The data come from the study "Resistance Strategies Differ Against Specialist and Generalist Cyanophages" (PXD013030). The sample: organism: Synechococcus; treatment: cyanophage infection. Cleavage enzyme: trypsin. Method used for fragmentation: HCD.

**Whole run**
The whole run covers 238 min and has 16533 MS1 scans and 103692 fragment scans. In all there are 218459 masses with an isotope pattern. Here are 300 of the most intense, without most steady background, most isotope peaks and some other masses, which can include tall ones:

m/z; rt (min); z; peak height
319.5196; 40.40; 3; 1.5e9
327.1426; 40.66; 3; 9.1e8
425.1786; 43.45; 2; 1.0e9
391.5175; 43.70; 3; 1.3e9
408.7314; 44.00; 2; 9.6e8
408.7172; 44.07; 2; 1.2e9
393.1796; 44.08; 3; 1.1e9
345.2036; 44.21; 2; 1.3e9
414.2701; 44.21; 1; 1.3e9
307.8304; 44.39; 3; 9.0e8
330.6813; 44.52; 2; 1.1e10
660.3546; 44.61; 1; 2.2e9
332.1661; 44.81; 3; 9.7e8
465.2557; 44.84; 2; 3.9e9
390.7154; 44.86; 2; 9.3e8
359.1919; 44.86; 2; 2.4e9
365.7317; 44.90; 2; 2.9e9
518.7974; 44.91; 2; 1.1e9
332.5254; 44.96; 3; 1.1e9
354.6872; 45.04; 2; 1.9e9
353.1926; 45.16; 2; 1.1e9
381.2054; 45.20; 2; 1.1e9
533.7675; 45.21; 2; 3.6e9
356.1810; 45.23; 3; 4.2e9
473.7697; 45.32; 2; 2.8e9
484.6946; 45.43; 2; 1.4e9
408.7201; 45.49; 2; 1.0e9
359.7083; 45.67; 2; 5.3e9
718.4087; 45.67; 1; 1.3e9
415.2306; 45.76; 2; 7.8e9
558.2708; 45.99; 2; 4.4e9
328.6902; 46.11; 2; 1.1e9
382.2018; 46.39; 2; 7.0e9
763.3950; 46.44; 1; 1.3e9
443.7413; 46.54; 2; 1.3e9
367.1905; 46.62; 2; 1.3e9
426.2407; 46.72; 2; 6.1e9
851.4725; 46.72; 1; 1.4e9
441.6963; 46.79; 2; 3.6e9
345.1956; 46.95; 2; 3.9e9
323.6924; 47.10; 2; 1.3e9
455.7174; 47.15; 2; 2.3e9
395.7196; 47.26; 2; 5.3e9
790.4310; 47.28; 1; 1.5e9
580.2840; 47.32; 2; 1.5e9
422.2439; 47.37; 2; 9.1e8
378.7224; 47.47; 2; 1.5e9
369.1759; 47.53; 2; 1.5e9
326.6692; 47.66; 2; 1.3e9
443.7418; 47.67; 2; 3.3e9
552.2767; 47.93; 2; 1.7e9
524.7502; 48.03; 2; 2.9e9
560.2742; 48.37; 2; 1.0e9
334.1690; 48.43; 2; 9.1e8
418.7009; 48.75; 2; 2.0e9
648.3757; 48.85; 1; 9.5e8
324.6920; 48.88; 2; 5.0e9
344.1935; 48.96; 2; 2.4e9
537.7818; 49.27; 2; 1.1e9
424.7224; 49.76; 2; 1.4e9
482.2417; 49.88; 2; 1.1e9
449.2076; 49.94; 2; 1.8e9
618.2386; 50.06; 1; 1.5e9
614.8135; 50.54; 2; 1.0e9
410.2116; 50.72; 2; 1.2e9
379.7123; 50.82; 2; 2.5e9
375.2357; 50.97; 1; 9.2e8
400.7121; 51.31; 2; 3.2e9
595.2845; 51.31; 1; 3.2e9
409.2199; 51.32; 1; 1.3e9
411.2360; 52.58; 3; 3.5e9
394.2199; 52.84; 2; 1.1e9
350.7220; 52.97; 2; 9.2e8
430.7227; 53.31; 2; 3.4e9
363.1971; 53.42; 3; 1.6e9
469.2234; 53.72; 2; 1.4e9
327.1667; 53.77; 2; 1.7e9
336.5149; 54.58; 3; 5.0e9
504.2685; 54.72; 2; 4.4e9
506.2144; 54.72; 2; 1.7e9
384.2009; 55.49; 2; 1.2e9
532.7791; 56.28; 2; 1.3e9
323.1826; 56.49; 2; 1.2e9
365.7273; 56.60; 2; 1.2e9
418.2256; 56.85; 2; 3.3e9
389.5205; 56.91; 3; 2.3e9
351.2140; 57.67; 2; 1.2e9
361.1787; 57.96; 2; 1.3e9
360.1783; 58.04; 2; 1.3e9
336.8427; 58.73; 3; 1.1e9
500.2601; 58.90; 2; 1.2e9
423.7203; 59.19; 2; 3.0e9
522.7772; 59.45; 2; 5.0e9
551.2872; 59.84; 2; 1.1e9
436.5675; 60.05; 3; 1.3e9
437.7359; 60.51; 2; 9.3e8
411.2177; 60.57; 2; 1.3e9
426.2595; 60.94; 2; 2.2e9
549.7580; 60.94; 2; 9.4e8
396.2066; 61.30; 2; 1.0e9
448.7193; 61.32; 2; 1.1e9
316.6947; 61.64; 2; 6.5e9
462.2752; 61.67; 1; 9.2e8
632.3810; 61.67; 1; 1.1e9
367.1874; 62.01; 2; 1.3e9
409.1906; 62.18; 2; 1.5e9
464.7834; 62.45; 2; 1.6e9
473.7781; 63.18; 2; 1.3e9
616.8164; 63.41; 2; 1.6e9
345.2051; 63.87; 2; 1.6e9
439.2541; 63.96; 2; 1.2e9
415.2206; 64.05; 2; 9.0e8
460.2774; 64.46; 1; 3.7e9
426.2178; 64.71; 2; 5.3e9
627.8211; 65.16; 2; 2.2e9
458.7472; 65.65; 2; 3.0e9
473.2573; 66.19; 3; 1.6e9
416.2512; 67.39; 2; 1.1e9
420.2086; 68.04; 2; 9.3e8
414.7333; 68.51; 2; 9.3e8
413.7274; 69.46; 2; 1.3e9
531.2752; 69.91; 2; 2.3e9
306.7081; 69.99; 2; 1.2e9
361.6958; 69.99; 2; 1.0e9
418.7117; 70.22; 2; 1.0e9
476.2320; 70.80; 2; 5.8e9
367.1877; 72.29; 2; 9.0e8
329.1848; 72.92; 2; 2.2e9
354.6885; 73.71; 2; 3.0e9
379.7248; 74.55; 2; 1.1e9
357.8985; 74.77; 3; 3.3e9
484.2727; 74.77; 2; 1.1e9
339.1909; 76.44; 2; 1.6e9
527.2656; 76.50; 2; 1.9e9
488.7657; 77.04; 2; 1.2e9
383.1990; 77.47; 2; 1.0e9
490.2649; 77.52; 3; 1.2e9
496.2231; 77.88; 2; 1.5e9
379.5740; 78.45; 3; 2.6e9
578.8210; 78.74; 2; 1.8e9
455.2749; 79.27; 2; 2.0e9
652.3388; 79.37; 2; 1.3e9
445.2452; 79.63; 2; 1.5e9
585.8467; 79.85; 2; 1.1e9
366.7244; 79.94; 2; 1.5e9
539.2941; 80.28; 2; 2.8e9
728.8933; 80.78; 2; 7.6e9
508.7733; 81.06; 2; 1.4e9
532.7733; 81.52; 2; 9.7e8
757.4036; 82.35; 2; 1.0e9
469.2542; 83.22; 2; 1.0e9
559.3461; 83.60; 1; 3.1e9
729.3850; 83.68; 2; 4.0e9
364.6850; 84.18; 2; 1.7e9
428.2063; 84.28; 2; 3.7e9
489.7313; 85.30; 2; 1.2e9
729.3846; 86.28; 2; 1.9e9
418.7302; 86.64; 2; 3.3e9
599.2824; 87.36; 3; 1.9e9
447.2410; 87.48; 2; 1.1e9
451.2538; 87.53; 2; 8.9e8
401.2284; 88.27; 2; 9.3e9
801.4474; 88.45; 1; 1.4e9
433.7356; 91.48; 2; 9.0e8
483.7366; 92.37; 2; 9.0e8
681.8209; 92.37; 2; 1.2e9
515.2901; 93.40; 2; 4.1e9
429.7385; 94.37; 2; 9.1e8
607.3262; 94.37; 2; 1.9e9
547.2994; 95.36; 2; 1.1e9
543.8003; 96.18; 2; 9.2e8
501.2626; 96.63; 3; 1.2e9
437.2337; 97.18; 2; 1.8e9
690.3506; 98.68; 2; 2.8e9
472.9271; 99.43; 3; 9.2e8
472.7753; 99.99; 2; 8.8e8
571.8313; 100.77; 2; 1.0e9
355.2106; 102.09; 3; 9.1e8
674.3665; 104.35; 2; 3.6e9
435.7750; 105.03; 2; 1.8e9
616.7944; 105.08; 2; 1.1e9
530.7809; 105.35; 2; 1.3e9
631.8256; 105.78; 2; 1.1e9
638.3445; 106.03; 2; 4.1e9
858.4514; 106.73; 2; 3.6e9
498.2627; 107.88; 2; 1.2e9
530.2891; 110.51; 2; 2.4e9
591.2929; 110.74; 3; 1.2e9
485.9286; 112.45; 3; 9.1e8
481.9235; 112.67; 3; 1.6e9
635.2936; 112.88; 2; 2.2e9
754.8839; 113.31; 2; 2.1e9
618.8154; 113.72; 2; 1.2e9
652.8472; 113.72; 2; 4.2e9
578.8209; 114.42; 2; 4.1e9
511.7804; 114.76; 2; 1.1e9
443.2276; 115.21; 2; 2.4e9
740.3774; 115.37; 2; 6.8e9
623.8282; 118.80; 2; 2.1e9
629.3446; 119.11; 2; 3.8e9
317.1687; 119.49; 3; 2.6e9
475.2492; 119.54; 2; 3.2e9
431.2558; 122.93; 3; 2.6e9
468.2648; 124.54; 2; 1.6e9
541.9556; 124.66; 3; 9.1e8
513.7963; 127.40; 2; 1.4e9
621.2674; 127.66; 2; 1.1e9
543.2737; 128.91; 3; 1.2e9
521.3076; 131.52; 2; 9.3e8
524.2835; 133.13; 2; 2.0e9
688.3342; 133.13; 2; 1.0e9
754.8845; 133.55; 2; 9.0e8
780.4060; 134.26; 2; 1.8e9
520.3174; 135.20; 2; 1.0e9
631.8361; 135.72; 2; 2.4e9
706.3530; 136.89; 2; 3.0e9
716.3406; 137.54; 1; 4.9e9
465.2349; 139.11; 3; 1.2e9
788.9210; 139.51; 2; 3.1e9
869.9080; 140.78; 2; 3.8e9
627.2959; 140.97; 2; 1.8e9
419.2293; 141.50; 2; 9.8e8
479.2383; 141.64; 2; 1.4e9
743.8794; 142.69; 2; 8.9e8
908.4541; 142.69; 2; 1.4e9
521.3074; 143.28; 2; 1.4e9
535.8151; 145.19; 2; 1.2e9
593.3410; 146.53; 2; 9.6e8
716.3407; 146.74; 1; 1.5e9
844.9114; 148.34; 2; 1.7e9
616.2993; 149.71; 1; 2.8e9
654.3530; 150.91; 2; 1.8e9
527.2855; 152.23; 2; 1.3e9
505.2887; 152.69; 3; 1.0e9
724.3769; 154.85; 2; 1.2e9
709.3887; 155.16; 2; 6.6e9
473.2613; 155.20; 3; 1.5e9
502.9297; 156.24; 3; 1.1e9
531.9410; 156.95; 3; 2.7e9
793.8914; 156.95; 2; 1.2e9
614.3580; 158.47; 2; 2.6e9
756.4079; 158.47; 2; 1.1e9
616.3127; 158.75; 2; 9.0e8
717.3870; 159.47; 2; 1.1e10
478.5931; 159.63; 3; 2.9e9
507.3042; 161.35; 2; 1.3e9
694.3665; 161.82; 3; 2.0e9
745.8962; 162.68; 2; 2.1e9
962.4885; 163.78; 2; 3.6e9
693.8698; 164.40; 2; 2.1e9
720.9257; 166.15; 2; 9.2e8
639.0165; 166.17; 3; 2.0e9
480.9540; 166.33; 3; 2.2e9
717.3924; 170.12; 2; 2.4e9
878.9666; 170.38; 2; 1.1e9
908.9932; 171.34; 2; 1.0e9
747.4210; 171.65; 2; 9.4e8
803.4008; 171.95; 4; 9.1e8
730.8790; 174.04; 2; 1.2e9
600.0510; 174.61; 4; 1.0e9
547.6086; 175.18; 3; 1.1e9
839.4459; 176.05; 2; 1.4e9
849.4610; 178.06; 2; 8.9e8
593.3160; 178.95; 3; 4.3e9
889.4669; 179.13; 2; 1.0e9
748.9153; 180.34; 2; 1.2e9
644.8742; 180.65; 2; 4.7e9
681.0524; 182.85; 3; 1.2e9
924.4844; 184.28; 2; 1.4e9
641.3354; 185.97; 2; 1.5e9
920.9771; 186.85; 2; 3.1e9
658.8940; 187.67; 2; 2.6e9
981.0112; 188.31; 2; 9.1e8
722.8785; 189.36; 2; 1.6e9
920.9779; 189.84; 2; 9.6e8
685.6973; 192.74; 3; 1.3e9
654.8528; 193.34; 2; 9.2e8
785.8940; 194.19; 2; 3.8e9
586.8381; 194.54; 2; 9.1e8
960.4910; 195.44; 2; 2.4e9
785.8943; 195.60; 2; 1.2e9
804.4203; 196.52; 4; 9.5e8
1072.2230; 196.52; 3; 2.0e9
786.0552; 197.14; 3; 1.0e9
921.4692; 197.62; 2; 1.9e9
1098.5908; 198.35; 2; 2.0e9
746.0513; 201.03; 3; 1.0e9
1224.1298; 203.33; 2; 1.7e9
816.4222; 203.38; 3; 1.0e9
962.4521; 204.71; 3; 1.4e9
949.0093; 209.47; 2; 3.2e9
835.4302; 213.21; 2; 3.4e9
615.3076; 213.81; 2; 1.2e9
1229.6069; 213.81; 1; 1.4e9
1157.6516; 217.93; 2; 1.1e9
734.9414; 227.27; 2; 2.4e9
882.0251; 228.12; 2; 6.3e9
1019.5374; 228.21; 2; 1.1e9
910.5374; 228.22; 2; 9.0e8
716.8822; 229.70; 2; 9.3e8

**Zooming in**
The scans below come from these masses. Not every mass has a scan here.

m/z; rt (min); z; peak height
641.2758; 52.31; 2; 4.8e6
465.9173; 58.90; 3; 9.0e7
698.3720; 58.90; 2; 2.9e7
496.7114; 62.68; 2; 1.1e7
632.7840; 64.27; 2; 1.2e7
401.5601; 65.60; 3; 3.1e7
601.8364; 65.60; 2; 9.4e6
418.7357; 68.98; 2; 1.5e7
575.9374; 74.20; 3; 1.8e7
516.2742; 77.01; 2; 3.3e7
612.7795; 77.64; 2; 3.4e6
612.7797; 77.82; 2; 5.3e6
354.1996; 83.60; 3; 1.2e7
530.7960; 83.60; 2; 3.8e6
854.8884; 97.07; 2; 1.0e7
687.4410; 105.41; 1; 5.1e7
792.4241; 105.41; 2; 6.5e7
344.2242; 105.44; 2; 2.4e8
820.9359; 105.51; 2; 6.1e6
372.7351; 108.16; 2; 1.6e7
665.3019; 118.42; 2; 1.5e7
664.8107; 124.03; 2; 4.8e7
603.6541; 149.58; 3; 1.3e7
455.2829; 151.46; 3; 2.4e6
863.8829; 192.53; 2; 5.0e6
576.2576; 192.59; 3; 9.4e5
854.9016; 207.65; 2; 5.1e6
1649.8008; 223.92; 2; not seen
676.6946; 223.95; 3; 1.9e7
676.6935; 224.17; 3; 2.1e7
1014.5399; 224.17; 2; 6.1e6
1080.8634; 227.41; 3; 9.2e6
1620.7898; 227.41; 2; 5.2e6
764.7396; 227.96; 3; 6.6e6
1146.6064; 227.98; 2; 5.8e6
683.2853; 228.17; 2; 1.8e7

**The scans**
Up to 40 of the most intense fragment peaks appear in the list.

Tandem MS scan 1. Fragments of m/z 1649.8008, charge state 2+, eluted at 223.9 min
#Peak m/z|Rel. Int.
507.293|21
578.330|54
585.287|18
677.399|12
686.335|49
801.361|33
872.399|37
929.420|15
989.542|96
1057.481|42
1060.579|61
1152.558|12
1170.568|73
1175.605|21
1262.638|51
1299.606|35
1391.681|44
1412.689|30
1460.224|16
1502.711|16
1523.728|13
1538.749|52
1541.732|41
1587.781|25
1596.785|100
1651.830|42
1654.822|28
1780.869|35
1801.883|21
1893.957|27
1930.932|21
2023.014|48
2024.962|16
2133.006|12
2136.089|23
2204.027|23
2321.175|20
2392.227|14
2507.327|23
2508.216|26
Peptide: (ac)-TTALM(ox)DTDAGQIELELFESDAPNTVANFVK (0.90)
Ions assigned:
ion	m/z
y9	989.542
y10	1060.579
y5	578.330
y14	1538.749
y12	1262.638
y18	2023.014
y13	1391.681
y15	1651.830
y16	1780.869
y17	1893.957
y19	2136.089
y4	507.293
y11	1175.605
y21	2321.175
y6	677.399

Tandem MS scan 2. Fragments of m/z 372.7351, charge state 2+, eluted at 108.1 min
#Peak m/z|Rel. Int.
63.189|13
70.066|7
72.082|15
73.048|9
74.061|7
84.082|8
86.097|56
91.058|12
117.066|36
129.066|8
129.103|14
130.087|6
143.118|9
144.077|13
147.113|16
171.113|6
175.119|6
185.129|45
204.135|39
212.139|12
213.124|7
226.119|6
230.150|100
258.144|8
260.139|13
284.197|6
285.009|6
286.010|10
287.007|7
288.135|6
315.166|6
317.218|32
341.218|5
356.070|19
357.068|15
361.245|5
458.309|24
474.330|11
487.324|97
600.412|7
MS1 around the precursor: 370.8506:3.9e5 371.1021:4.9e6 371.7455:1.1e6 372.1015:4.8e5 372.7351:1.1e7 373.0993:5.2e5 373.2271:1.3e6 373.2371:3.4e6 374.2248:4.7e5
Peptide: (cam)-SIGILGK (0.85)
Ions assigned:
ion	m/z
a2	230.150
y5	487.324
imm L/I	86.097
y2	204.135
a1	117.066
y3	317.218
y1	147.113
y1-H2O	129.103
IG-CO internal	143.118
imm K-NH3	84.082
b2	258.144
y6	600.412
b3	315.166
y1-NH3	130.087
IGI internal	284.197
IG internal	171.113
GILG internal	341.218

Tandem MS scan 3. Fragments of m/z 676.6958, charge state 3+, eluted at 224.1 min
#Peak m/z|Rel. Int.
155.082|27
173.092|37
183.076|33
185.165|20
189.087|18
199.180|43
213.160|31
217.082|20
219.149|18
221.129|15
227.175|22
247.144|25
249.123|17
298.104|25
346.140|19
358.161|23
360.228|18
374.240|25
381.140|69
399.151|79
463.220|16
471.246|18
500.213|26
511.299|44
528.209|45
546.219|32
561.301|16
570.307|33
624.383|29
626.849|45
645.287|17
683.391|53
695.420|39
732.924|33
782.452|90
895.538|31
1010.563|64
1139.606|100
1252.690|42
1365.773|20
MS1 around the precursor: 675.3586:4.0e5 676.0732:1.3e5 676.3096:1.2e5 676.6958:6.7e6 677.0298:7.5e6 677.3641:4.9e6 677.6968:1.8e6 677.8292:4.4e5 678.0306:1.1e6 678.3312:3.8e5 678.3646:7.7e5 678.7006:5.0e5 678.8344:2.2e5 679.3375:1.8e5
Peptide: EADTFVLIEDLSALHAGVK (0.99)
Ions assigned:
ion	m/z
y11	1139.606
y8	782.452
b4-H2O	399.151
y10	1010.563
y13++	683.391
y12++	626.849
y5	511.299
LI-CO internal	199.180
y12	1252.690
y7	695.420
a2	173.092
y11++	570.307
y14++	732.924
b2-H2O	183.076
b5-H2O	546.219
y9	895.538
VL internal	213.160
y6	624.383
b3-H2O	298.104
FV internal	247.144
y4	374.240
IED internal	358.161
LI internal	227.175
y13	1365.773
VL-CO internal	185.165
DT internal	217.082
FV-CO internal	219.149
DT-CO internal	189.087
LIED internal	471.246
FVL internal	360.228
TF internal	249.123
b6-H2O	645.287
y11-H2O++	561.301
DTFV internal	463.220
TF-CO internal	221.129

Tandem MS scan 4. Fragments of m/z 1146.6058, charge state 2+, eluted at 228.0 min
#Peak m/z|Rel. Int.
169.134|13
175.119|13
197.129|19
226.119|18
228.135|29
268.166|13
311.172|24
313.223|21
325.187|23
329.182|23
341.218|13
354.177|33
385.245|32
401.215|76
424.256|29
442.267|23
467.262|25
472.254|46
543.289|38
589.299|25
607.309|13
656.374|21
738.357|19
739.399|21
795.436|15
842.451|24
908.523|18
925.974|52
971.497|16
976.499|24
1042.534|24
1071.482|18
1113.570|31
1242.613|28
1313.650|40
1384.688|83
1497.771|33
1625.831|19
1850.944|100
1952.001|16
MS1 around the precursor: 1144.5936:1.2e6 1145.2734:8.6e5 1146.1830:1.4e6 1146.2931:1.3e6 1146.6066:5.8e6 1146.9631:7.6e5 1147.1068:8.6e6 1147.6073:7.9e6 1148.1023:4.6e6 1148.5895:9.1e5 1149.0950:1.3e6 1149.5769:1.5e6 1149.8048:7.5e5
Peptide: VGAITPQQIAAEAAEWLAAPER (0.99)
Ions assigned:
ion	m/z
y17	1850.944
y13	1384.688
y3	401.215
y17++	925.974
y4	472.254
y12	1313.650
y5	543.289
PQQ internal	354.177
y14	1497.771
y10	1113.570
b3	228.135
b5-H2O	424.256
y11	1242.613
PQQI internal	467.262
y9	1042.534
y18++	976.499
y7	842.451
b5	442.267
a4	313.223
y6	656.374
y15	1625.831
b9	908.523
PQ internal	226.119
y8	971.497
y18	1952.001
b8	795.436
y1	175.119
b4	341.218

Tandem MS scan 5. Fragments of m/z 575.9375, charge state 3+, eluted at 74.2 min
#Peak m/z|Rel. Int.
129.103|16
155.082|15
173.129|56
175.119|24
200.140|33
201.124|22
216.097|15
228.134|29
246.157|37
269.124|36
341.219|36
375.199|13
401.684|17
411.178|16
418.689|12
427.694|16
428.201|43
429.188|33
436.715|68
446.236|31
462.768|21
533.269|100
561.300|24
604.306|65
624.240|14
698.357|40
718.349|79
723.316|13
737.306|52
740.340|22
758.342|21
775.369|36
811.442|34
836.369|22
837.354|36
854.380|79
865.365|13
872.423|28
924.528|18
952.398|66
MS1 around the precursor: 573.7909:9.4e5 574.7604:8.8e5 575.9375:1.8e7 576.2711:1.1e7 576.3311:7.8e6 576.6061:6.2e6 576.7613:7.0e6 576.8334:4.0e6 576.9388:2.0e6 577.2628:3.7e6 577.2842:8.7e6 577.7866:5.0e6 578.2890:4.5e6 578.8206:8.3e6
Peptide: QYHPDVNPGNASAEAR (0.99)
Ions assigned:
ion	m/z
y5	533.269
b7	854.380
y7	718.349
y9++	436.715
y6	604.306
y9-NH3++	428.201
y2	246.157
NPG internal	269.124
y8	775.369
b7-NH3	837.354
b3	429.188
y4	446.236
y9	872.423
y1	175.119
b7-H2O	836.369
b6	740.340
y8-NH3	758.342
b7++	427.694
b3-H2O	411.178
PG internal	155.082
b5-NH3	624.240
y3	375.199
b6-NH3	723.316
b7-H2O++	418.689

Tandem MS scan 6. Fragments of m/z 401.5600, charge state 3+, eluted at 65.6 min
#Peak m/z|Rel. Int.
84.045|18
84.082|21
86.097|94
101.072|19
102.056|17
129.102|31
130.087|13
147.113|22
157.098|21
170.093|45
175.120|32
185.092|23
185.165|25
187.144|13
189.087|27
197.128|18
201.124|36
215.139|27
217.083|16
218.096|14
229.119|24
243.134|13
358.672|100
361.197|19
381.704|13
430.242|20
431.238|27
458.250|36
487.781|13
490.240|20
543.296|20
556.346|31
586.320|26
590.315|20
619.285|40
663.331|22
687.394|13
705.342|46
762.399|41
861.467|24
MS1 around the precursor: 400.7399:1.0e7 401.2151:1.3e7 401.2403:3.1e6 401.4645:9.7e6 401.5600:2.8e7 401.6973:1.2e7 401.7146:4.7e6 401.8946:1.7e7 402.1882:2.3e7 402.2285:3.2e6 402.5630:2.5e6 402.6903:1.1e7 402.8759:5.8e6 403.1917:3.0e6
Peptide: VEIVVEKDGSK (0.99)
Ions assigned:
ion	m/z
imm L/I	86.097
y7	762.399
a2	201.124
y1-H2O	129.102
y8++	431.238
b2	229.119
y8	861.467
y6	663.331
y1	147.113
imm K-NH3	84.082
y10-H2O++	543.296
imm E-H2O	84.045
imm E	102.056
y9++	487.781
y1-NH3	130.087
y7++	381.704

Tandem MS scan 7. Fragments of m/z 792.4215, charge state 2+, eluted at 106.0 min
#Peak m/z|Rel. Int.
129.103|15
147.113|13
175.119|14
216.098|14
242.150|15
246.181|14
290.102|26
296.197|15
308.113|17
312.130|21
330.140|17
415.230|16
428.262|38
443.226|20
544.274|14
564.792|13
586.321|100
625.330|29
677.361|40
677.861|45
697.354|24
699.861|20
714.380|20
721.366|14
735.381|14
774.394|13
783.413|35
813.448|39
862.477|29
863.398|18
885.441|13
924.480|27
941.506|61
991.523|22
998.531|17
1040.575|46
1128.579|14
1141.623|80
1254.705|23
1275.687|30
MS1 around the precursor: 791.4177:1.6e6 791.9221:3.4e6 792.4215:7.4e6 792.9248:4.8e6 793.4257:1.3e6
Peptide: GGSQLTVQVQPAGDVK (0.99)
Ions assigned:
ion	m/z
y6	586.321
y11	1141.623
y9	941.506
y10	1040.575
y8	813.448
parent-H2O++	783.413
b7-H2O	625.330
y9-NH3	924.480
y7-NH3	697.354
y12	1254.705
b4-H2O	312.130
b5	443.226
y7	714.380
b4	330.140
b10	998.531
a5	415.230
QL internal	242.150
y1-H2O	129.103
y2	246.181
b6	544.274
SQ internal	216.098
y1	147.113

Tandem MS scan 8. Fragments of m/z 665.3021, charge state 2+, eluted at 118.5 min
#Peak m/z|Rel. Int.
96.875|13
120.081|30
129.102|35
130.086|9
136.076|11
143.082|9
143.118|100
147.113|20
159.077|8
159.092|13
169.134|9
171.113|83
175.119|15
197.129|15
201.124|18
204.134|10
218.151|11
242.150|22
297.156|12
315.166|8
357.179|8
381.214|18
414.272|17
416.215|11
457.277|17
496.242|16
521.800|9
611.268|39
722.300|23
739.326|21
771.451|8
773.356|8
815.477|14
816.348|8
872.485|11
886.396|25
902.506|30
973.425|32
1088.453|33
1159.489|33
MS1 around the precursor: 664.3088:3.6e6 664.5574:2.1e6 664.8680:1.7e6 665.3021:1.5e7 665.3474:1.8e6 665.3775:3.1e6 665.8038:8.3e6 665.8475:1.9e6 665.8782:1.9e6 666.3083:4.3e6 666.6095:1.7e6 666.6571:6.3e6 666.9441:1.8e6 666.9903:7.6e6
Peptide: GLADSFQN(deam)DYAK (0.99)
Ions assigned:
ion	m/z
a2	143.118
b2	171.113
y5	611.268
y1-H2O	129.102
y9	1088.453
y10	1159.489
y8	973.425
imm F	120.081
y7	886.396
y6-NH3	722.300
b3	242.150
y6	739.326
y1	147.113
y2-NH3	201.124
y3	381.214
y4	496.242
imm Y	136.076
y2	218.151
y1-NH3	130.086
b8-H2O	816.348
b4	357.179

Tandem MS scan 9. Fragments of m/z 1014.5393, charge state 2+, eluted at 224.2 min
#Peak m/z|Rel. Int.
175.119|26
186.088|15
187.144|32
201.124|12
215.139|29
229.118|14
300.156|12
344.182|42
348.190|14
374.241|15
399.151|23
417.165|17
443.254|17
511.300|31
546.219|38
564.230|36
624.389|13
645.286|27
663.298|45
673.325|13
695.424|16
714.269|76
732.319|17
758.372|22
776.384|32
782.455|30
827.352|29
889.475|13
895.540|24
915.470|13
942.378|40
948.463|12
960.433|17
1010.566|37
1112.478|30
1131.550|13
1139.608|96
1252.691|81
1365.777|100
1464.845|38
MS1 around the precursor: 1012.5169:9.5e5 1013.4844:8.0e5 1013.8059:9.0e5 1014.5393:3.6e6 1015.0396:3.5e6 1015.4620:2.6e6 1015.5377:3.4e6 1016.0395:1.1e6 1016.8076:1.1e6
Same neutral mass as scan 3, at another charge and at about the same time. Recurring here: that scan's y6, y7, y8, y9, y10, y11, y12 and y13.
Peptide: EADTFVLIEDLSALHAGVK (0.99)
Ions assigned:
ion	m/z
y13	1365.777
y11	1139.608
y12	1252.691
b6	663.298
y14	1464.845
b5-H2O	546.219
y10	1010.566
b5	564.230
b7	776.384
y5	511.300
y8	782.455
b6-H2O	645.286
y9	895.540
b4-H2O	399.151
b7-H2O	758.372
b4	417.165
y7	695.424
y4	374.241
DL internal	229.118
TFV internal	348.190
y6	624.389
b8	889.475
LS internal	201.124

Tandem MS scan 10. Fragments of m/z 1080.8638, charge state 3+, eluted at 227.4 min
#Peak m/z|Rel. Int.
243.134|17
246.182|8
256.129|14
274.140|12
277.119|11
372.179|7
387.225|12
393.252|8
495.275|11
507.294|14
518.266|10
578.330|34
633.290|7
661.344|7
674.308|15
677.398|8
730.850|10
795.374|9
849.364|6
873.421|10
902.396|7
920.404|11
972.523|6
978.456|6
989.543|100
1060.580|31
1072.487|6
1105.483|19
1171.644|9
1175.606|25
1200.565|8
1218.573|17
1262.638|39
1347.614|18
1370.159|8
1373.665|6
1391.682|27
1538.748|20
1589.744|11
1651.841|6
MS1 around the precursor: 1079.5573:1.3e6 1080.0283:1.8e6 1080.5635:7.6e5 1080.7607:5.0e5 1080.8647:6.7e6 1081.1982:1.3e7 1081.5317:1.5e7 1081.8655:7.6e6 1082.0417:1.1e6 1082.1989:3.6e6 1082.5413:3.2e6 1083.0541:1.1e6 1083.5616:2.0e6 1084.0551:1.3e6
Compared with scan 1, the neutral mass is about 58.02 Da lighter. Shared peaks include that scan's y6, y9, y10, y11, y12, y13, y14 and y15.
Peptide: TTALMDTDAGQIELELFESDAPNTVANFVK (0.99)
Ions assigned:
ion	m/z
y9	989.543
y12	1262.638
y5	578.330
y10	1060.580
y13	1391.682
y11	1175.606
y14	1538.748
b11	1105.483
b13	1347.614
IE internal	243.134
b12	1218.573
b3-H2O	256.129
y4	507.294
b4	387.225
b3	274.140
b15	1589.744
FE internal	277.119
b9	920.404
y9++	495.275
b5	518.266
y3	393.252
b12-H2O	1200.565
y6	677.398
y2	246.182
ELE internal	372.179
b6	633.290
b9-H2O	902.396
b8	849.364
y9-NH3	972.523
y13-H2O	1373.665
y15	1651.841

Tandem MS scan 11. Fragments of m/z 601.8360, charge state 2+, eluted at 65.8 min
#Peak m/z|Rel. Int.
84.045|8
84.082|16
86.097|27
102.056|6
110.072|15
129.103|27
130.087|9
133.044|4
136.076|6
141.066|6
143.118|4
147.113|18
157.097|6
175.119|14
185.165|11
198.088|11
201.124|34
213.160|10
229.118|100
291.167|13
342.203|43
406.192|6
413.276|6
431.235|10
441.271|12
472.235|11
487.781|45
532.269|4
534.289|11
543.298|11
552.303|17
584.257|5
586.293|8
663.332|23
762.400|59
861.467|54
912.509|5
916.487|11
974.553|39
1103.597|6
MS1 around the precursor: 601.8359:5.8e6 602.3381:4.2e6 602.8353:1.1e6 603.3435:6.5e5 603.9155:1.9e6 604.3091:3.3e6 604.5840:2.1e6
The same neutral mass as scan 6, in a different charge state and at about the same time. The peaks in common include that scan's b2, y1, y6, y7, y8, y8++ and y9++.
Peptide: VEIVVEKDGSK (0.99)
Ions assigned:
ion	m/z
b2	229.118
y7	762.400
y8	861.467
y9++	487.781
b3	342.203
y9	974.553
a2	201.124
y1-H2O	129.103
imm L/I	86.097
y6	663.332
y1	147.113
y10++	552.303
imm K-NH3	84.082
y3	291.167
b4	441.271
IV-CO internal	185.165
y5	534.289
y10-H2O++	543.298
y8++	431.235
IV internal	213.160
y1-NH3	130.087
imm E-H2O	84.045
a4	413.276
y4	406.192
imm E	102.056
y10	1103.597
b8	912.509

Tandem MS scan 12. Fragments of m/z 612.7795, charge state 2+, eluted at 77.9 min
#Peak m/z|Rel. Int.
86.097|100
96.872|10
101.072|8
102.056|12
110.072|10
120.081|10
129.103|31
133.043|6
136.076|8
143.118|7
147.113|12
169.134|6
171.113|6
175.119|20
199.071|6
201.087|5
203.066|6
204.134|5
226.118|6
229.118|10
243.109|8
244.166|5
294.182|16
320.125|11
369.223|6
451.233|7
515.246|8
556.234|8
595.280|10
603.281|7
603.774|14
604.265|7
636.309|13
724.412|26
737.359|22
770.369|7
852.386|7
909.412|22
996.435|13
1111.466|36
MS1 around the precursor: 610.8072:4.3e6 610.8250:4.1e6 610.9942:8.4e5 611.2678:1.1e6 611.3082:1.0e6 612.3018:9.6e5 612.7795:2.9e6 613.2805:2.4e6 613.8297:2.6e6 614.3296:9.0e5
Peptide: IN(deam)SGDTGQFER (0.99)
Ions assigned:
ion	m/z
imm L/I	86.097
y10	1111.466
y8	909.412
y6	737.359
y1	175.119
parent-H2O++	603.774
y5	636.309
y9	996.435
imm E	102.056
b2	229.118
imm F	120.081
imm Q	101.072
y10++	556.234
y3	451.233
parent-NH3++	604.265
y7	852.386
N(deam)S internal	203.066

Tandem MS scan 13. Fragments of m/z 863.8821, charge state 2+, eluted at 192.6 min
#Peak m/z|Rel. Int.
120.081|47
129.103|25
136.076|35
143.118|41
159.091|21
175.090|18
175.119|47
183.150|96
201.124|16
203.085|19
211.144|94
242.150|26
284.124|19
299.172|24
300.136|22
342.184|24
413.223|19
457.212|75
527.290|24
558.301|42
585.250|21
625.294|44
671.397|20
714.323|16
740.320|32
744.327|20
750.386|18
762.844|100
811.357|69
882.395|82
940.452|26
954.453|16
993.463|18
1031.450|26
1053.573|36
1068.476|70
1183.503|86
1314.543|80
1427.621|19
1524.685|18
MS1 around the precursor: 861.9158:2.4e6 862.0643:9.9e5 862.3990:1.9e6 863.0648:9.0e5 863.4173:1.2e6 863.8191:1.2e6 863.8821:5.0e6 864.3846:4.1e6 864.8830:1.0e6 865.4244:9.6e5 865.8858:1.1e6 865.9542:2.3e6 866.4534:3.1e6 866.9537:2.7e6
Peptide: MAPLMDWAADTYGER (0.99)
Ions assigned:
ion	m/z
y13++	762.844
PL-CO internal	183.150
PL internal	211.144
y10	1183.503
y8	882.395
y11	1314.543
PLMD internal	457.212
y9	1068.476
y7	811.357
y1	175.119
y5	625.294
imm Y	136.076
y6	740.320
PLM internal	342.184
b3	300.136
imm W	159.091
b2	203.085
y12	1427.621
b4	413.223
a2	175.090
y13	1524.685
y12++	714.323

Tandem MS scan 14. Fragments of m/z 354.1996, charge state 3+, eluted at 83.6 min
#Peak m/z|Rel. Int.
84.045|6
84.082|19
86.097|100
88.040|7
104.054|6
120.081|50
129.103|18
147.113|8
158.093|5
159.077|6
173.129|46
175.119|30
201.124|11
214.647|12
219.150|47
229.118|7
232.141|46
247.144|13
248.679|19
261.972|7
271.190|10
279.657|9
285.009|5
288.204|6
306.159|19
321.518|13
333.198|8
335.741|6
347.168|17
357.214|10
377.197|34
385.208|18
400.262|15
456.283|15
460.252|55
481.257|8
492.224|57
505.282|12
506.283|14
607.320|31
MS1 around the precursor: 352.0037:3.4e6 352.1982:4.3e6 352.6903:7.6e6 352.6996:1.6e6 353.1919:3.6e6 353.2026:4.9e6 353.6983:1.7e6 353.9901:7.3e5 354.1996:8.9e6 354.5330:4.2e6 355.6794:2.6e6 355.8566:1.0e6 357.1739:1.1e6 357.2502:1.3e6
Peptide: VKEVLDAMR (0.99)
Ions assigned:
ion	m/z
imm L/I	86.097
y4	492.224
y3	377.197
y1	175.119
imm K-NH3	84.082
y2	306.159
b4	456.283
b3	357.214
y8++	481.257
imm D	88.040
imm M	104.054
imm E-H2O	84.045
y1-NH3	158.093

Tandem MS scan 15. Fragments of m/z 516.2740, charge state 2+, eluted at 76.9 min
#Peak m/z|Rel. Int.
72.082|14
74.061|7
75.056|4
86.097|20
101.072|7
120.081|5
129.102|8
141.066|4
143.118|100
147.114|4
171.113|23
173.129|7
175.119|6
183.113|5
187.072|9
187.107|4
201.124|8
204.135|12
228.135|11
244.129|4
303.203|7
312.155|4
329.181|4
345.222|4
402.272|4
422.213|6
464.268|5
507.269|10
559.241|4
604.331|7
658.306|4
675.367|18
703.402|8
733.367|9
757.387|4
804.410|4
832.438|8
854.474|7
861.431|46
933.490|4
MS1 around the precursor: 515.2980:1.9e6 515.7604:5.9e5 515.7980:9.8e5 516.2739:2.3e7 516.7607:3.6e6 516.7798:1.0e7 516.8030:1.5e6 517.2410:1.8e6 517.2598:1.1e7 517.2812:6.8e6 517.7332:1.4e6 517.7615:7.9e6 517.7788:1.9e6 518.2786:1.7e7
Peptide: GIGEGTDVVGK (0.99)
Ions assigned:
ion	m/z
a2	143.118
y9	861.431
b2	171.113
imm L/I	86.097
y7	675.367
imm V	72.082
y2	204.135
b3	228.135
parent-H2O++	507.269
GE internal	187.072
y1-H2O	129.102
imm T	74.061
y3	303.203
y9-H2O++	422.213
y8	804.410
y4	402.272
y2-NH3	187.107
y1	147.114
y7-H2O++	329.181
Another precursor seems to contribute: VTEVTDQLK (2+), giving b2 201.124, y5 604.331, y6 703.402, y7 832.438, y8 933.490

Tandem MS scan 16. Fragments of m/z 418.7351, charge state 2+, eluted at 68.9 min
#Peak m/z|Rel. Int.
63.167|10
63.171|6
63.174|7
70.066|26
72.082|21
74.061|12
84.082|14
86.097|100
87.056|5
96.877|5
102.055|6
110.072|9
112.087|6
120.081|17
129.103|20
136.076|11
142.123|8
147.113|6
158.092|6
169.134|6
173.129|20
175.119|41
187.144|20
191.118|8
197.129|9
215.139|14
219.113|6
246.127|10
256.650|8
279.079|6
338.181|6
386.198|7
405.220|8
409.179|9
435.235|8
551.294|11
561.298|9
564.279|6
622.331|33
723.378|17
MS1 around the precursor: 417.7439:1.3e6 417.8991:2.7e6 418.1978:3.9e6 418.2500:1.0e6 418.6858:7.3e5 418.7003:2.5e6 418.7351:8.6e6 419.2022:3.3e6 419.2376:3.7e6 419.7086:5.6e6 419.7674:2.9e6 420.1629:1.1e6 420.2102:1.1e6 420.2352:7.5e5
Peptide: LTANVYR (0.99)
Ions assigned:
ion	m/z
imm L/I	86.097
y1	175.119
y5	622.331
imm V	72.082
a2	187.144
y6	723.378
b2	215.139
imm T	74.061
y4	551.294
imm Y	136.076
b2-H2O	197.129
y2	338.181
y1-NH3	158.092
imm R-NH3	112.087
imm N	87.056

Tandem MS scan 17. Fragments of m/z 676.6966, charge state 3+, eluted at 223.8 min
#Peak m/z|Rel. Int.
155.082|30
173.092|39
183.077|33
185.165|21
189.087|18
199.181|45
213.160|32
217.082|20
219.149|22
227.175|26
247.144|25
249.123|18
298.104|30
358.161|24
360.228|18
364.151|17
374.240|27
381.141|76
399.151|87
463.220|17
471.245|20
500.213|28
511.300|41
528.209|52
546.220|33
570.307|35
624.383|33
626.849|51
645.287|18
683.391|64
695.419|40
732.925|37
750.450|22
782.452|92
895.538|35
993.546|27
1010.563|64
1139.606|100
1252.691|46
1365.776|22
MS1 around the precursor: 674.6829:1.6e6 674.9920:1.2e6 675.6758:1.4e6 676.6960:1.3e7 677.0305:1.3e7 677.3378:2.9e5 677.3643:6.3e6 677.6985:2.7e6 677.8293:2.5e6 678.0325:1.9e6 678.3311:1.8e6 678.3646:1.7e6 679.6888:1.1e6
Same precursor as scan 3 and at about the same time. Recurring here: scan 3's y10, y11, y11++, y12, y12++, y13, y13++ and y14++.
Peptide: EADTFVLIEDLSALHAGVK (0.99)
Ions assigned:
ion	m/z
y11	1139.606
y8	782.452
b4-H2O	399.151
y13++	683.391
y10	1010.563
y12++	626.849
y12	1252.691
LI-CO internal	199.181
y5	511.300
y7	695.419
a2	173.092
y14++	732.925
y11++	570.307
y9	895.538
b5-H2O	546.220
b2-H2O	183.077
y6	624.383
VL internal	213.160
b3-H2O	298.104
y4	374.240
y10-NH3	993.546
LI internal	227.175
FV internal	247.144
IED internal	358.161
y13	1365.776
FV-CO internal	219.149
VL-CO internal	185.165
LIED internal	471.245
DT internal	217.082
FVL internal	360.228
DT-CO internal	189.087
TF internal	249.123
b6-H2O	645.287
DTF internal	364.151
DTFV internal	463.220

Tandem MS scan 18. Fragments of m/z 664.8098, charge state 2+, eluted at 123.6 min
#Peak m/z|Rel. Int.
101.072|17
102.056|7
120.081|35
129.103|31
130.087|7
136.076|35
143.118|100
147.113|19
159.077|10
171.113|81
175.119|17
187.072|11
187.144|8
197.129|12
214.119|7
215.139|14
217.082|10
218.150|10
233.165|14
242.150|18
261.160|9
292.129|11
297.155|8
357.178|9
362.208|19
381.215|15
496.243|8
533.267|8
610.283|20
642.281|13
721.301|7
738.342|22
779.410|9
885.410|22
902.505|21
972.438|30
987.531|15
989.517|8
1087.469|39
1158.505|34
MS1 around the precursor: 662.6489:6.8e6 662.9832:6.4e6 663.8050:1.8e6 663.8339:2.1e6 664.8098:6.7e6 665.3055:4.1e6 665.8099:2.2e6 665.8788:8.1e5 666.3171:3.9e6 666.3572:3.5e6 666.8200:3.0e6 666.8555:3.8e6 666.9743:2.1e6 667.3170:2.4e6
Against scan 8, this peptide measures about 0.98 Da lighter. Recurring here: scan 8's b2, b3, b4, y1, y2, y3 and y4. Moved by the same mass: scan 8's y5 to 610.283, y6 to 738.342, y7 to 885.410, y8 to 972.438, y9 to 1087.469.
Peptide: GLADSFQNDYAK (0.99)
Ions assigned:
ion	m/z
a2	143.118
b2	171.113
y9	1087.469
imm Y	136.076
imm F	120.081
y10	1158.505
y1-H2O	129.103
y8	972.438
y7	885.410
y6	738.342
y5	610.283
y1	147.113
b3	242.150
imm Q	101.072
y3	381.215
AD internal	187.072
AD-CO internal	159.077
y2	218.150
b4	357.178
y4	496.243
y1-NH3	130.087

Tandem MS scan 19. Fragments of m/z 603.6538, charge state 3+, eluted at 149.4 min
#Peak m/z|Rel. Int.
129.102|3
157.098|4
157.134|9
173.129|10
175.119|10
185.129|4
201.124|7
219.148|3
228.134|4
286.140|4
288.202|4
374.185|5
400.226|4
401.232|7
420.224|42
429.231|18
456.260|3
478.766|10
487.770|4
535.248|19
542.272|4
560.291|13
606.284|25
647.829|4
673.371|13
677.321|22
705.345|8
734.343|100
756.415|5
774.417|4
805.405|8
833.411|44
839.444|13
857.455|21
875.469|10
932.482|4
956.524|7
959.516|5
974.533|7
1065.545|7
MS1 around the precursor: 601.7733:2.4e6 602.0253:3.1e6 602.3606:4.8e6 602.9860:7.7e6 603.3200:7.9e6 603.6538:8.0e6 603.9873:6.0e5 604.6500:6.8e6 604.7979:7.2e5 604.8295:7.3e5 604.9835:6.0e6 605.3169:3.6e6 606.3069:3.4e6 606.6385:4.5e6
Peptide: none found

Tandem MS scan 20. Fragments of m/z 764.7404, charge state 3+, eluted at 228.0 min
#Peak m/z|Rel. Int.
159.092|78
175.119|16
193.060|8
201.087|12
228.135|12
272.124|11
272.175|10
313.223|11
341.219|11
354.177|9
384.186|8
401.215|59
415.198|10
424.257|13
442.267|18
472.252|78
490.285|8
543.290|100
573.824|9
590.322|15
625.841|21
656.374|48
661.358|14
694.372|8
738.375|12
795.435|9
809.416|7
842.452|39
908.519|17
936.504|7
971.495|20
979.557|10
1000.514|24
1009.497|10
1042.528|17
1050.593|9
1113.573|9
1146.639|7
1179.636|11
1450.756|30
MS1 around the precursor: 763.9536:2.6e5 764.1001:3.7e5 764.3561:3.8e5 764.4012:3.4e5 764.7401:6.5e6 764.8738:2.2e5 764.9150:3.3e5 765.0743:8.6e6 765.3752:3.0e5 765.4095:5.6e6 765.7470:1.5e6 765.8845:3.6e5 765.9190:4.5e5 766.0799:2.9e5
The same neutral mass as scan 4, at another charge and at about the same time. Recurring here: scan 4's y3, y4, y5, y6, y7, y8, y9 and y10.
Peptide: VGAITPQQIAAEAAEWLAAPER (0.99)
Ions assigned:
ion	m/z
y5	543.290
imm W	159.092
y4	472.252
y3	401.215
y6	656.374
y7	842.452
b15	1450.756
y8	971.495
b5	442.267
b9	908.519
y9	1042.528
y1	175.119
b5-H2O	424.257
b3	228.135
AE internal	201.087
b4	341.219
AAE internal	272.124
a4	313.223
b12	1179.636
b10	979.557
y10	1113.573
b8	795.435
b11	1050.593
PQQ internal	354.177
y3-NH3	384.186

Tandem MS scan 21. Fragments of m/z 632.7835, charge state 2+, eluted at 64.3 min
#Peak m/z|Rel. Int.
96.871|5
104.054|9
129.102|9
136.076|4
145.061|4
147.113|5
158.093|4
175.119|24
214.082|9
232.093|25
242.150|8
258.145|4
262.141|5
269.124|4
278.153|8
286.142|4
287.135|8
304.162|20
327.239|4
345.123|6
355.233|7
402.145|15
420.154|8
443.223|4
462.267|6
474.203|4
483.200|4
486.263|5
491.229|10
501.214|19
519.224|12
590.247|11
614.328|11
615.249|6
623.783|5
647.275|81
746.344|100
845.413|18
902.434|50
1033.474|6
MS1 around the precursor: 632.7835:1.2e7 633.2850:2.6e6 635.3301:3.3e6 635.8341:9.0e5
Peptide: SGSMGVVGGNDER (0.99)
Ions assigned:
ion	m/z
y7	746.344
y6	647.275
y9	902.434
b3	232.093
y1	175.119
y2	304.162
b6-H2O	501.214
y8	845.413
b5-H2O	402.145
b6	519.224
a6	491.229
b3-H2O	214.082
imm M	104.054
b5	420.154
y2-NH3	287.135
b4-H2O	345.123
y10	1033.474
parent-H2O++	623.783
b2	145.061
y1-NH3	158.093

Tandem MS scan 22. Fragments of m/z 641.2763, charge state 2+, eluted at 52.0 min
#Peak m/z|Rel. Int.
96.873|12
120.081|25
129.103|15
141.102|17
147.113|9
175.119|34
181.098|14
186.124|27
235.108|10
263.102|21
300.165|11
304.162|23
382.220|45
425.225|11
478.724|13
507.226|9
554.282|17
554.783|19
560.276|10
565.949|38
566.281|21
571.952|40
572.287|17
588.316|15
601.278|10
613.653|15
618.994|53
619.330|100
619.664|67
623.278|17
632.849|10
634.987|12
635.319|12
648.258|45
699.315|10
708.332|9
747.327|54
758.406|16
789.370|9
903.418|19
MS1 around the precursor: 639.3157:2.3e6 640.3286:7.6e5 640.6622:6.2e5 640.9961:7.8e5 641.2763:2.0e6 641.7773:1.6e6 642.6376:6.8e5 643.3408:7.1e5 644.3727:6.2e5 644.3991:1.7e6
Peptide: SGSM(ox)GVVGGN(deam)DER (0.70)
Ions assigned:
ion	m/z
y7	747.327
y6	648.258
y1	175.119
y2	304.162
y9	903.418

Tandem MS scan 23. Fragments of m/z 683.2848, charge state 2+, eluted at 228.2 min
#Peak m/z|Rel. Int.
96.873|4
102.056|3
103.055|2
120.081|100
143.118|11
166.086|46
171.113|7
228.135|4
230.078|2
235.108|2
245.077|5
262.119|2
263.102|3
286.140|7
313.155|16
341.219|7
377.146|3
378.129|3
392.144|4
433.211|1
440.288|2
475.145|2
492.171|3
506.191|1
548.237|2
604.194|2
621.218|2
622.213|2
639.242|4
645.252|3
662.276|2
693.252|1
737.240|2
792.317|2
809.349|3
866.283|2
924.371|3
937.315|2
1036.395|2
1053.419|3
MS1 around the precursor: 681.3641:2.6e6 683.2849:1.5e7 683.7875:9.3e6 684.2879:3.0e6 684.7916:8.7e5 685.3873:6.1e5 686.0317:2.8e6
Peptide: AVDFDNFDEFF (0.98)
Ions assigned:
ion	m/z
imm F	120.081
y1	166.086
y2	313.155
a2	143.118
b3	286.140
b2	171.113
DE internal	245.077
FDE internal	392.144
DF internal	263.102
imm E	102.056
DFD internal	378.129
b6-NH3	645.252
DFDN internal	492.171
FDN internal	377.146
b9	1053.419
b8	924.371
b7	809.349
b5	548.237
DF-CO internal	235.108
b7-NH3	792.317
NF internal	262.119
b6	662.276
b9-NH3	1036.395
DN internal	230.078
NFDE internal	506.191
b4	433.211

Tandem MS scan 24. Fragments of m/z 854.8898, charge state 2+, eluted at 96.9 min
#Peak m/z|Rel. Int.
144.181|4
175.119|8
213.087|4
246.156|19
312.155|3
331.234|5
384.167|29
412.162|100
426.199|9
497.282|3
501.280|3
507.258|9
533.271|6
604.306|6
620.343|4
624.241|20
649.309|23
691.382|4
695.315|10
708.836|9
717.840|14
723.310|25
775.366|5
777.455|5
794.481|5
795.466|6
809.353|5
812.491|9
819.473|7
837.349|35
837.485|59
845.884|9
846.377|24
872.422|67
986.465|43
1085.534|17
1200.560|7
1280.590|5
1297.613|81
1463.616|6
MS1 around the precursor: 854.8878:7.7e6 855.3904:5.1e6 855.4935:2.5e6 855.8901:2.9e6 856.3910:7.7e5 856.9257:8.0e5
Relative to scan 5, the neutral mass is about 17.03 Da lighter. Shared peaks include that scan's y1, y2, y5, y6, y8 and y9. Moved by the same mass: scan 5's b3 to 412.162, b6 to 723.310, b7 to 837.349.
Peptide: (pyro)-QYHPDVNPGNASAEAR (0.99)
Ions assigned:
ion	m/z
b3	412.162
y13	1297.613
y9	872.422
y10	986.465
b7	837.349
a3	384.167
b6	723.310
parent-NH3++	846.377
y13++	649.309
b5	624.241
y2	246.156
y11	1085.534
y14++	717.840
a6	695.315
PDVN internal	426.199
parent-H2O++	845.884
y14-H2O++	708.836
y1	175.119
y12	1200.560
b14	1463.616
y6	604.306
y5	533.271
y8	775.366
a7	809.353
y13-NH3	1280.590
PD internal	213.087
PDV internal	312.155

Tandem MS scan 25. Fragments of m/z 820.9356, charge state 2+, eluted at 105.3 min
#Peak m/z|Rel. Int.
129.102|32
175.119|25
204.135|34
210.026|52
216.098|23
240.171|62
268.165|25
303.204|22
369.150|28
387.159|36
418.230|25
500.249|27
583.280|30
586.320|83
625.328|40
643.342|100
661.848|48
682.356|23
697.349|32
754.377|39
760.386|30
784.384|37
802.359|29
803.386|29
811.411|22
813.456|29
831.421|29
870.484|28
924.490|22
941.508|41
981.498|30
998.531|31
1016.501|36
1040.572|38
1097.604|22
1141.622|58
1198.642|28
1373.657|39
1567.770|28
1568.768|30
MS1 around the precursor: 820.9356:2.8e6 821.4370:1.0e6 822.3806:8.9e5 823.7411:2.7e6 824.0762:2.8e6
Peptide: no confident match

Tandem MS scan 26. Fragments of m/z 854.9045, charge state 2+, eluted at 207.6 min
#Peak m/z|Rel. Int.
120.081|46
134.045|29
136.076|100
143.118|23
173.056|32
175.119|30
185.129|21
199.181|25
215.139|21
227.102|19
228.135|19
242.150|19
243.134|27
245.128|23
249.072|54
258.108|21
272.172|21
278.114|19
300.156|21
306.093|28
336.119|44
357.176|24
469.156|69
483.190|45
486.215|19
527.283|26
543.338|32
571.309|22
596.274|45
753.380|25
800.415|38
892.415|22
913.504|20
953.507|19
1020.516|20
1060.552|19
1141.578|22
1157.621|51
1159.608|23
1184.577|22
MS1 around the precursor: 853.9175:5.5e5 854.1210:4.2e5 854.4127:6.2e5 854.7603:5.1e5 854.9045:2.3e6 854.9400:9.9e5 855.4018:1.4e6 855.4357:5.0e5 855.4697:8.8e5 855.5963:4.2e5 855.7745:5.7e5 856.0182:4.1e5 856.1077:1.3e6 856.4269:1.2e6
Peptide: LGEDALATIQEVYGDD (0.90)
Ions assigned:
ion	m/z
imm Y	136.076
y4	469.156
y2	249.072
YGD internal	336.119
y1	134.045
y3	306.093
b8-H2O	753.380
QEV internal	357.176
a2	143.118
b11	1141.578
b3	300.156
b5	486.215

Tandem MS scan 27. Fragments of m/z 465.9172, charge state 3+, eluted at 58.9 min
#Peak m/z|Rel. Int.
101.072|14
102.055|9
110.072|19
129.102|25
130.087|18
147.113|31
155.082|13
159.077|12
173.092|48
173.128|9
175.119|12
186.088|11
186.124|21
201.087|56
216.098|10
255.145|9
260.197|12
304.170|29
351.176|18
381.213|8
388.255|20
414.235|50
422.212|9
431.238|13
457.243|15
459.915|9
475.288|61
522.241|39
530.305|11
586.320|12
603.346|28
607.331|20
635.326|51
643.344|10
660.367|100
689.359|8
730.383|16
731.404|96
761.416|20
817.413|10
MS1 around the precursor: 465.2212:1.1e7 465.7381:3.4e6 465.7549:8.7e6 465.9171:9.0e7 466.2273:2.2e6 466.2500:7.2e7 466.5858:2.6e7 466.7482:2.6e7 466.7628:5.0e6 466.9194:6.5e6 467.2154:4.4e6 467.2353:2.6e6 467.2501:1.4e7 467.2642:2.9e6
Peptide: NVHGGGLTGQSGAIK (0.99)
Ions assigned:
ion	m/z
y7	660.367
y5	475.288
b7	635.326
b6	522.241
y1	147.113
y6	603.346
y1-H2O	129.102
a2	186.124
y4	388.255
y8	761.416
a7	607.331
imm H	110.072
b3	351.176
y1-NH3	130.087
imm Q	101.072
y6-NH3	586.320
TG internal	159.077
y2	260.197
GQ internal	186.088
QS internal	216.098
y7-NH3	643.344
parent-H2O+++	459.915
y8++	381.213

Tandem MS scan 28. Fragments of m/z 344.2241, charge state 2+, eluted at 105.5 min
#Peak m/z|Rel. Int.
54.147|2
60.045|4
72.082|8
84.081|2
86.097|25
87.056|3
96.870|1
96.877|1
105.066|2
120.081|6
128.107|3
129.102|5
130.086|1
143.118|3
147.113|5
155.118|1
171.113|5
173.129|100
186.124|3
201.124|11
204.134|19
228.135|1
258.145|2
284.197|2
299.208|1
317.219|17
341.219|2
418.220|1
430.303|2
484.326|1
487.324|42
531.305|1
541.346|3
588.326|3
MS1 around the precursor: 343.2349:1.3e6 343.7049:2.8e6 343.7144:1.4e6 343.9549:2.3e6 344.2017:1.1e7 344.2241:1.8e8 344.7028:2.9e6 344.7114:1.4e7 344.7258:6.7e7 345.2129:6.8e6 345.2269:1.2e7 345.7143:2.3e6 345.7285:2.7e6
Relative to scan 2, the neutral mass is about 57.02 Da lighter. The peaks in common include scan 2's y1, y2, y3 and y5. Shifted by that mass: that scan's b2 to 201.124, b3 to 258.145.
Peptide: SIGILGK (0.99)
Ions assigned:
ion	m/z
a2	173.129
y5	487.324
imm L/I	86.097
y2	204.134
y3	317.219
b2	201.124
y1-H2O	129.102
IG internal	171.113
y1	147.113
a1	60.045
y2-H2O	186.124
IG-CO internal	143.118
imm K-NH3	84.081
IGI internal	284.197
GILG internal	341.219
y4	430.303
b3	258.145
y1-NH3	130.086
y3-H2O	299.208

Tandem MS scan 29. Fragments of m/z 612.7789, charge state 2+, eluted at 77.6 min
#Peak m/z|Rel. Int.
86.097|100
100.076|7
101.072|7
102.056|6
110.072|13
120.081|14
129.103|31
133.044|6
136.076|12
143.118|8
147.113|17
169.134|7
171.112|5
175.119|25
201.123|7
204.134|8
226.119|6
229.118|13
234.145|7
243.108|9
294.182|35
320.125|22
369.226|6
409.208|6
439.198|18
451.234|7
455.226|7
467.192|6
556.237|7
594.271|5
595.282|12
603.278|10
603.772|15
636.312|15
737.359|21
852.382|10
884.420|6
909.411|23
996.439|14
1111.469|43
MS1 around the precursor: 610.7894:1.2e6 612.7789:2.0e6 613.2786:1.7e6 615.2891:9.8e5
Same precursor as scan 12 and at about the same time. Recurring here: scan 12's y3, y5, y6, y7, y8, y9, y10 and y10++.
Peptide: IN(deam)SGDTGQFER (0.99)
Ions assigned:
ion	m/z
imm L/I	86.097
y10	1111.469
y1	175.119
y8	909.411
y6	737.359
y5	636.312
parent-H2O++	603.772
y9	996.439
imm F	120.081
b2	229.118
y7	852.382
y10++	556.237
y3	451.234
a2	201.123
imm Q	101.072
imm E	102.056

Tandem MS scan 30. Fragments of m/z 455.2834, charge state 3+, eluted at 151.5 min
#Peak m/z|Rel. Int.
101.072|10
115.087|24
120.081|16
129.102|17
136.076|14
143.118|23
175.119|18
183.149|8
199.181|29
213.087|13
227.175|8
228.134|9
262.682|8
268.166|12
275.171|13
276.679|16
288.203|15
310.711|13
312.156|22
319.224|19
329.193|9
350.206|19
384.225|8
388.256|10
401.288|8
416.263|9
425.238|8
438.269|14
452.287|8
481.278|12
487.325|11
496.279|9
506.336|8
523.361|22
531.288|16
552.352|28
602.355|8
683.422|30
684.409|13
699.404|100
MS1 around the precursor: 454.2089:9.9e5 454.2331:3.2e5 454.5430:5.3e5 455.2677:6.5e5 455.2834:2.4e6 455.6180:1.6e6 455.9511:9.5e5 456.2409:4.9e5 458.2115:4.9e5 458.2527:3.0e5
Peptide: VKLNPLPDVLAGK (0.99)
Ions assigned:
ion	m/z
y7	699.404
b5	552.352
PDV internal	312.156
y7++	350.206
y1-H2O	129.102
b5++	276.679
b4-NH3	438.269
y3	275.171
b5-NH3++	268.166
y5	487.325
y4	388.256
PDVLA internal	496.279
LPDV internal	425.238
y6	602.355

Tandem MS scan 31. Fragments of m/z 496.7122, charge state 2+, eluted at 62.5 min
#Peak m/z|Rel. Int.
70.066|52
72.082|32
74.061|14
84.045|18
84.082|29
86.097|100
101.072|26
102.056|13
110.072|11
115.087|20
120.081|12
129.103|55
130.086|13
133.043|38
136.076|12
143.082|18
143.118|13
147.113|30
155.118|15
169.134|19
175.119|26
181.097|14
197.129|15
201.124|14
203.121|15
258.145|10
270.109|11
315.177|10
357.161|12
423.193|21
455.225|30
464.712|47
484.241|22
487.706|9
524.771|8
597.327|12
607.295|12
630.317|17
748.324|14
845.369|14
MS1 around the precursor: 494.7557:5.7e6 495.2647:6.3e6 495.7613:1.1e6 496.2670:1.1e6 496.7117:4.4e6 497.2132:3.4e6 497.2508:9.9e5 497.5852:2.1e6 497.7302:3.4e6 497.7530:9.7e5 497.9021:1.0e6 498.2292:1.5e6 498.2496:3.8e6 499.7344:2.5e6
Peptide: M(ox)PGDDWQK (0.90)
Ions assigned:
ion	m/z
y1-H2O	129.103
imm P	70.066
parent-CH4SO++	464.712
y1	147.113
imm K-NH3	84.082
imm Q	101.072
y7++	423.193
imm Q-NH3	84.045
y6	748.324
y7	845.369
b2-CH4SO	181.097
y1-NH3	130.086
y2-NH3	258.145
parent-H2O++	487.706

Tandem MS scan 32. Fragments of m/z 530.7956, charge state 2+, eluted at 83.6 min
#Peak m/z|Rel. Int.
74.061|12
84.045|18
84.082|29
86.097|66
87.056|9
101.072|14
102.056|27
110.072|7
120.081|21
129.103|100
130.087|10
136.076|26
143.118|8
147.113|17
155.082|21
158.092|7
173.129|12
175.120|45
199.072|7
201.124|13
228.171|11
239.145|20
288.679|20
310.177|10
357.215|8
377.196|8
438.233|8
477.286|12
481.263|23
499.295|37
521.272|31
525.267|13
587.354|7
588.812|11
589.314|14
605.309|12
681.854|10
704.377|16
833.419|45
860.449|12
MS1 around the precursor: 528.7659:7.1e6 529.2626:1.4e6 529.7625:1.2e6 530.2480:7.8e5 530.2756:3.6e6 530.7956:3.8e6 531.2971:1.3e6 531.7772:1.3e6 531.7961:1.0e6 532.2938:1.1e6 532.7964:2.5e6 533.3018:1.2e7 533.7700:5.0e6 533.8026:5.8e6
The same neutral mass as scan 14, at another charge and at about the same time. Shared peaks include scan 14's b3, y1, y3 and y8++.
Peptide: VKEVLDAMR (0.99)
Ions assigned:
ion	m/z
imm L/I	86.097
y1	175.120
y7	833.419
imm K-NH3	84.082
imm E	102.056
y8++	481.263
imm E-H2O	84.045
y6	704.377
y5	605.309
b2	228.171
y3	377.196
b3	357.215
y1-NH3	158.092

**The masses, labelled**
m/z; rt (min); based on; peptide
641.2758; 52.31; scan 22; SGSM(ox)GVVGGN(deam)DER (uncertain)
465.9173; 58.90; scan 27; NVHGGGLTGQSGAIK
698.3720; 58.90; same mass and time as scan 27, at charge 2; NVHGGGLTGQSGAIK
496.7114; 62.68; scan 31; M(ox)PGDDWQK
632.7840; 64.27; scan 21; SGSMGVVGGNDER
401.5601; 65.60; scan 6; VEIVVEKDGSK
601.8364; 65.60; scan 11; VEIVVEKDGSK
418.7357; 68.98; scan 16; LTANVYR
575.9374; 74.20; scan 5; QYHPDVNPGNASAEAR
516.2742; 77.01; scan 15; GIGEGTDVVGK
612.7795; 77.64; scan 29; IN(deam)SGDTGQFER
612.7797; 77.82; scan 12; IN(deam)SGDTGQFER
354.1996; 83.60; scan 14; VKEVLDAMR
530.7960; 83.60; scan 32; VKEVLDAMR
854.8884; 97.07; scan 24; (pyro)-QYHPDVNPGNASAEAR
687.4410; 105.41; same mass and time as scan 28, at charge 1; SIGILGK
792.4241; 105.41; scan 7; GGSQLTVQVQPAGDVK
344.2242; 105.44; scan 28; SIGILGK
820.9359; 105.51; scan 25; unknown
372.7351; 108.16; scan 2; (cam)-SIGILGK
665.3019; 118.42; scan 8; GLADSFQN(deam)DYAK
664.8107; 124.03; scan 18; GLADSFQNDYAK
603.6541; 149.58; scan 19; unknown
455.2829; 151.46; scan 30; VKLNPLPDVLAGK
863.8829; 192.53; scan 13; MAPLMDWAADTYGER
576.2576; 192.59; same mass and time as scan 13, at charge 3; MAPLMDWAADTYGER
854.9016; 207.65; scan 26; LGEDALATIQEVYGDD
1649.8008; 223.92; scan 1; (ac)-TTALM(ox)DTDAGQIELELFESDAPNTVANFVK
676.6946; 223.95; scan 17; EADTFVLIEDLSALHAGVK
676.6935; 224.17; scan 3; EADTFVLIEDLSALHAGVK
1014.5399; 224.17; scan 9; EADTFVLIEDLSALHAGVK
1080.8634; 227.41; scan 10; TTALMDTDAGQIELELFESDAPNTVANFVK
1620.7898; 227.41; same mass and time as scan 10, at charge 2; TTALMDTDAGQIELELFESDAPNTVANFVK
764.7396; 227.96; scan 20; VGAITPQQIAAEAAEWLAAPER
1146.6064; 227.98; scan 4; VGAITPQQIAAEAAEWLAAPER
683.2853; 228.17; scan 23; AVDFDNFDEFF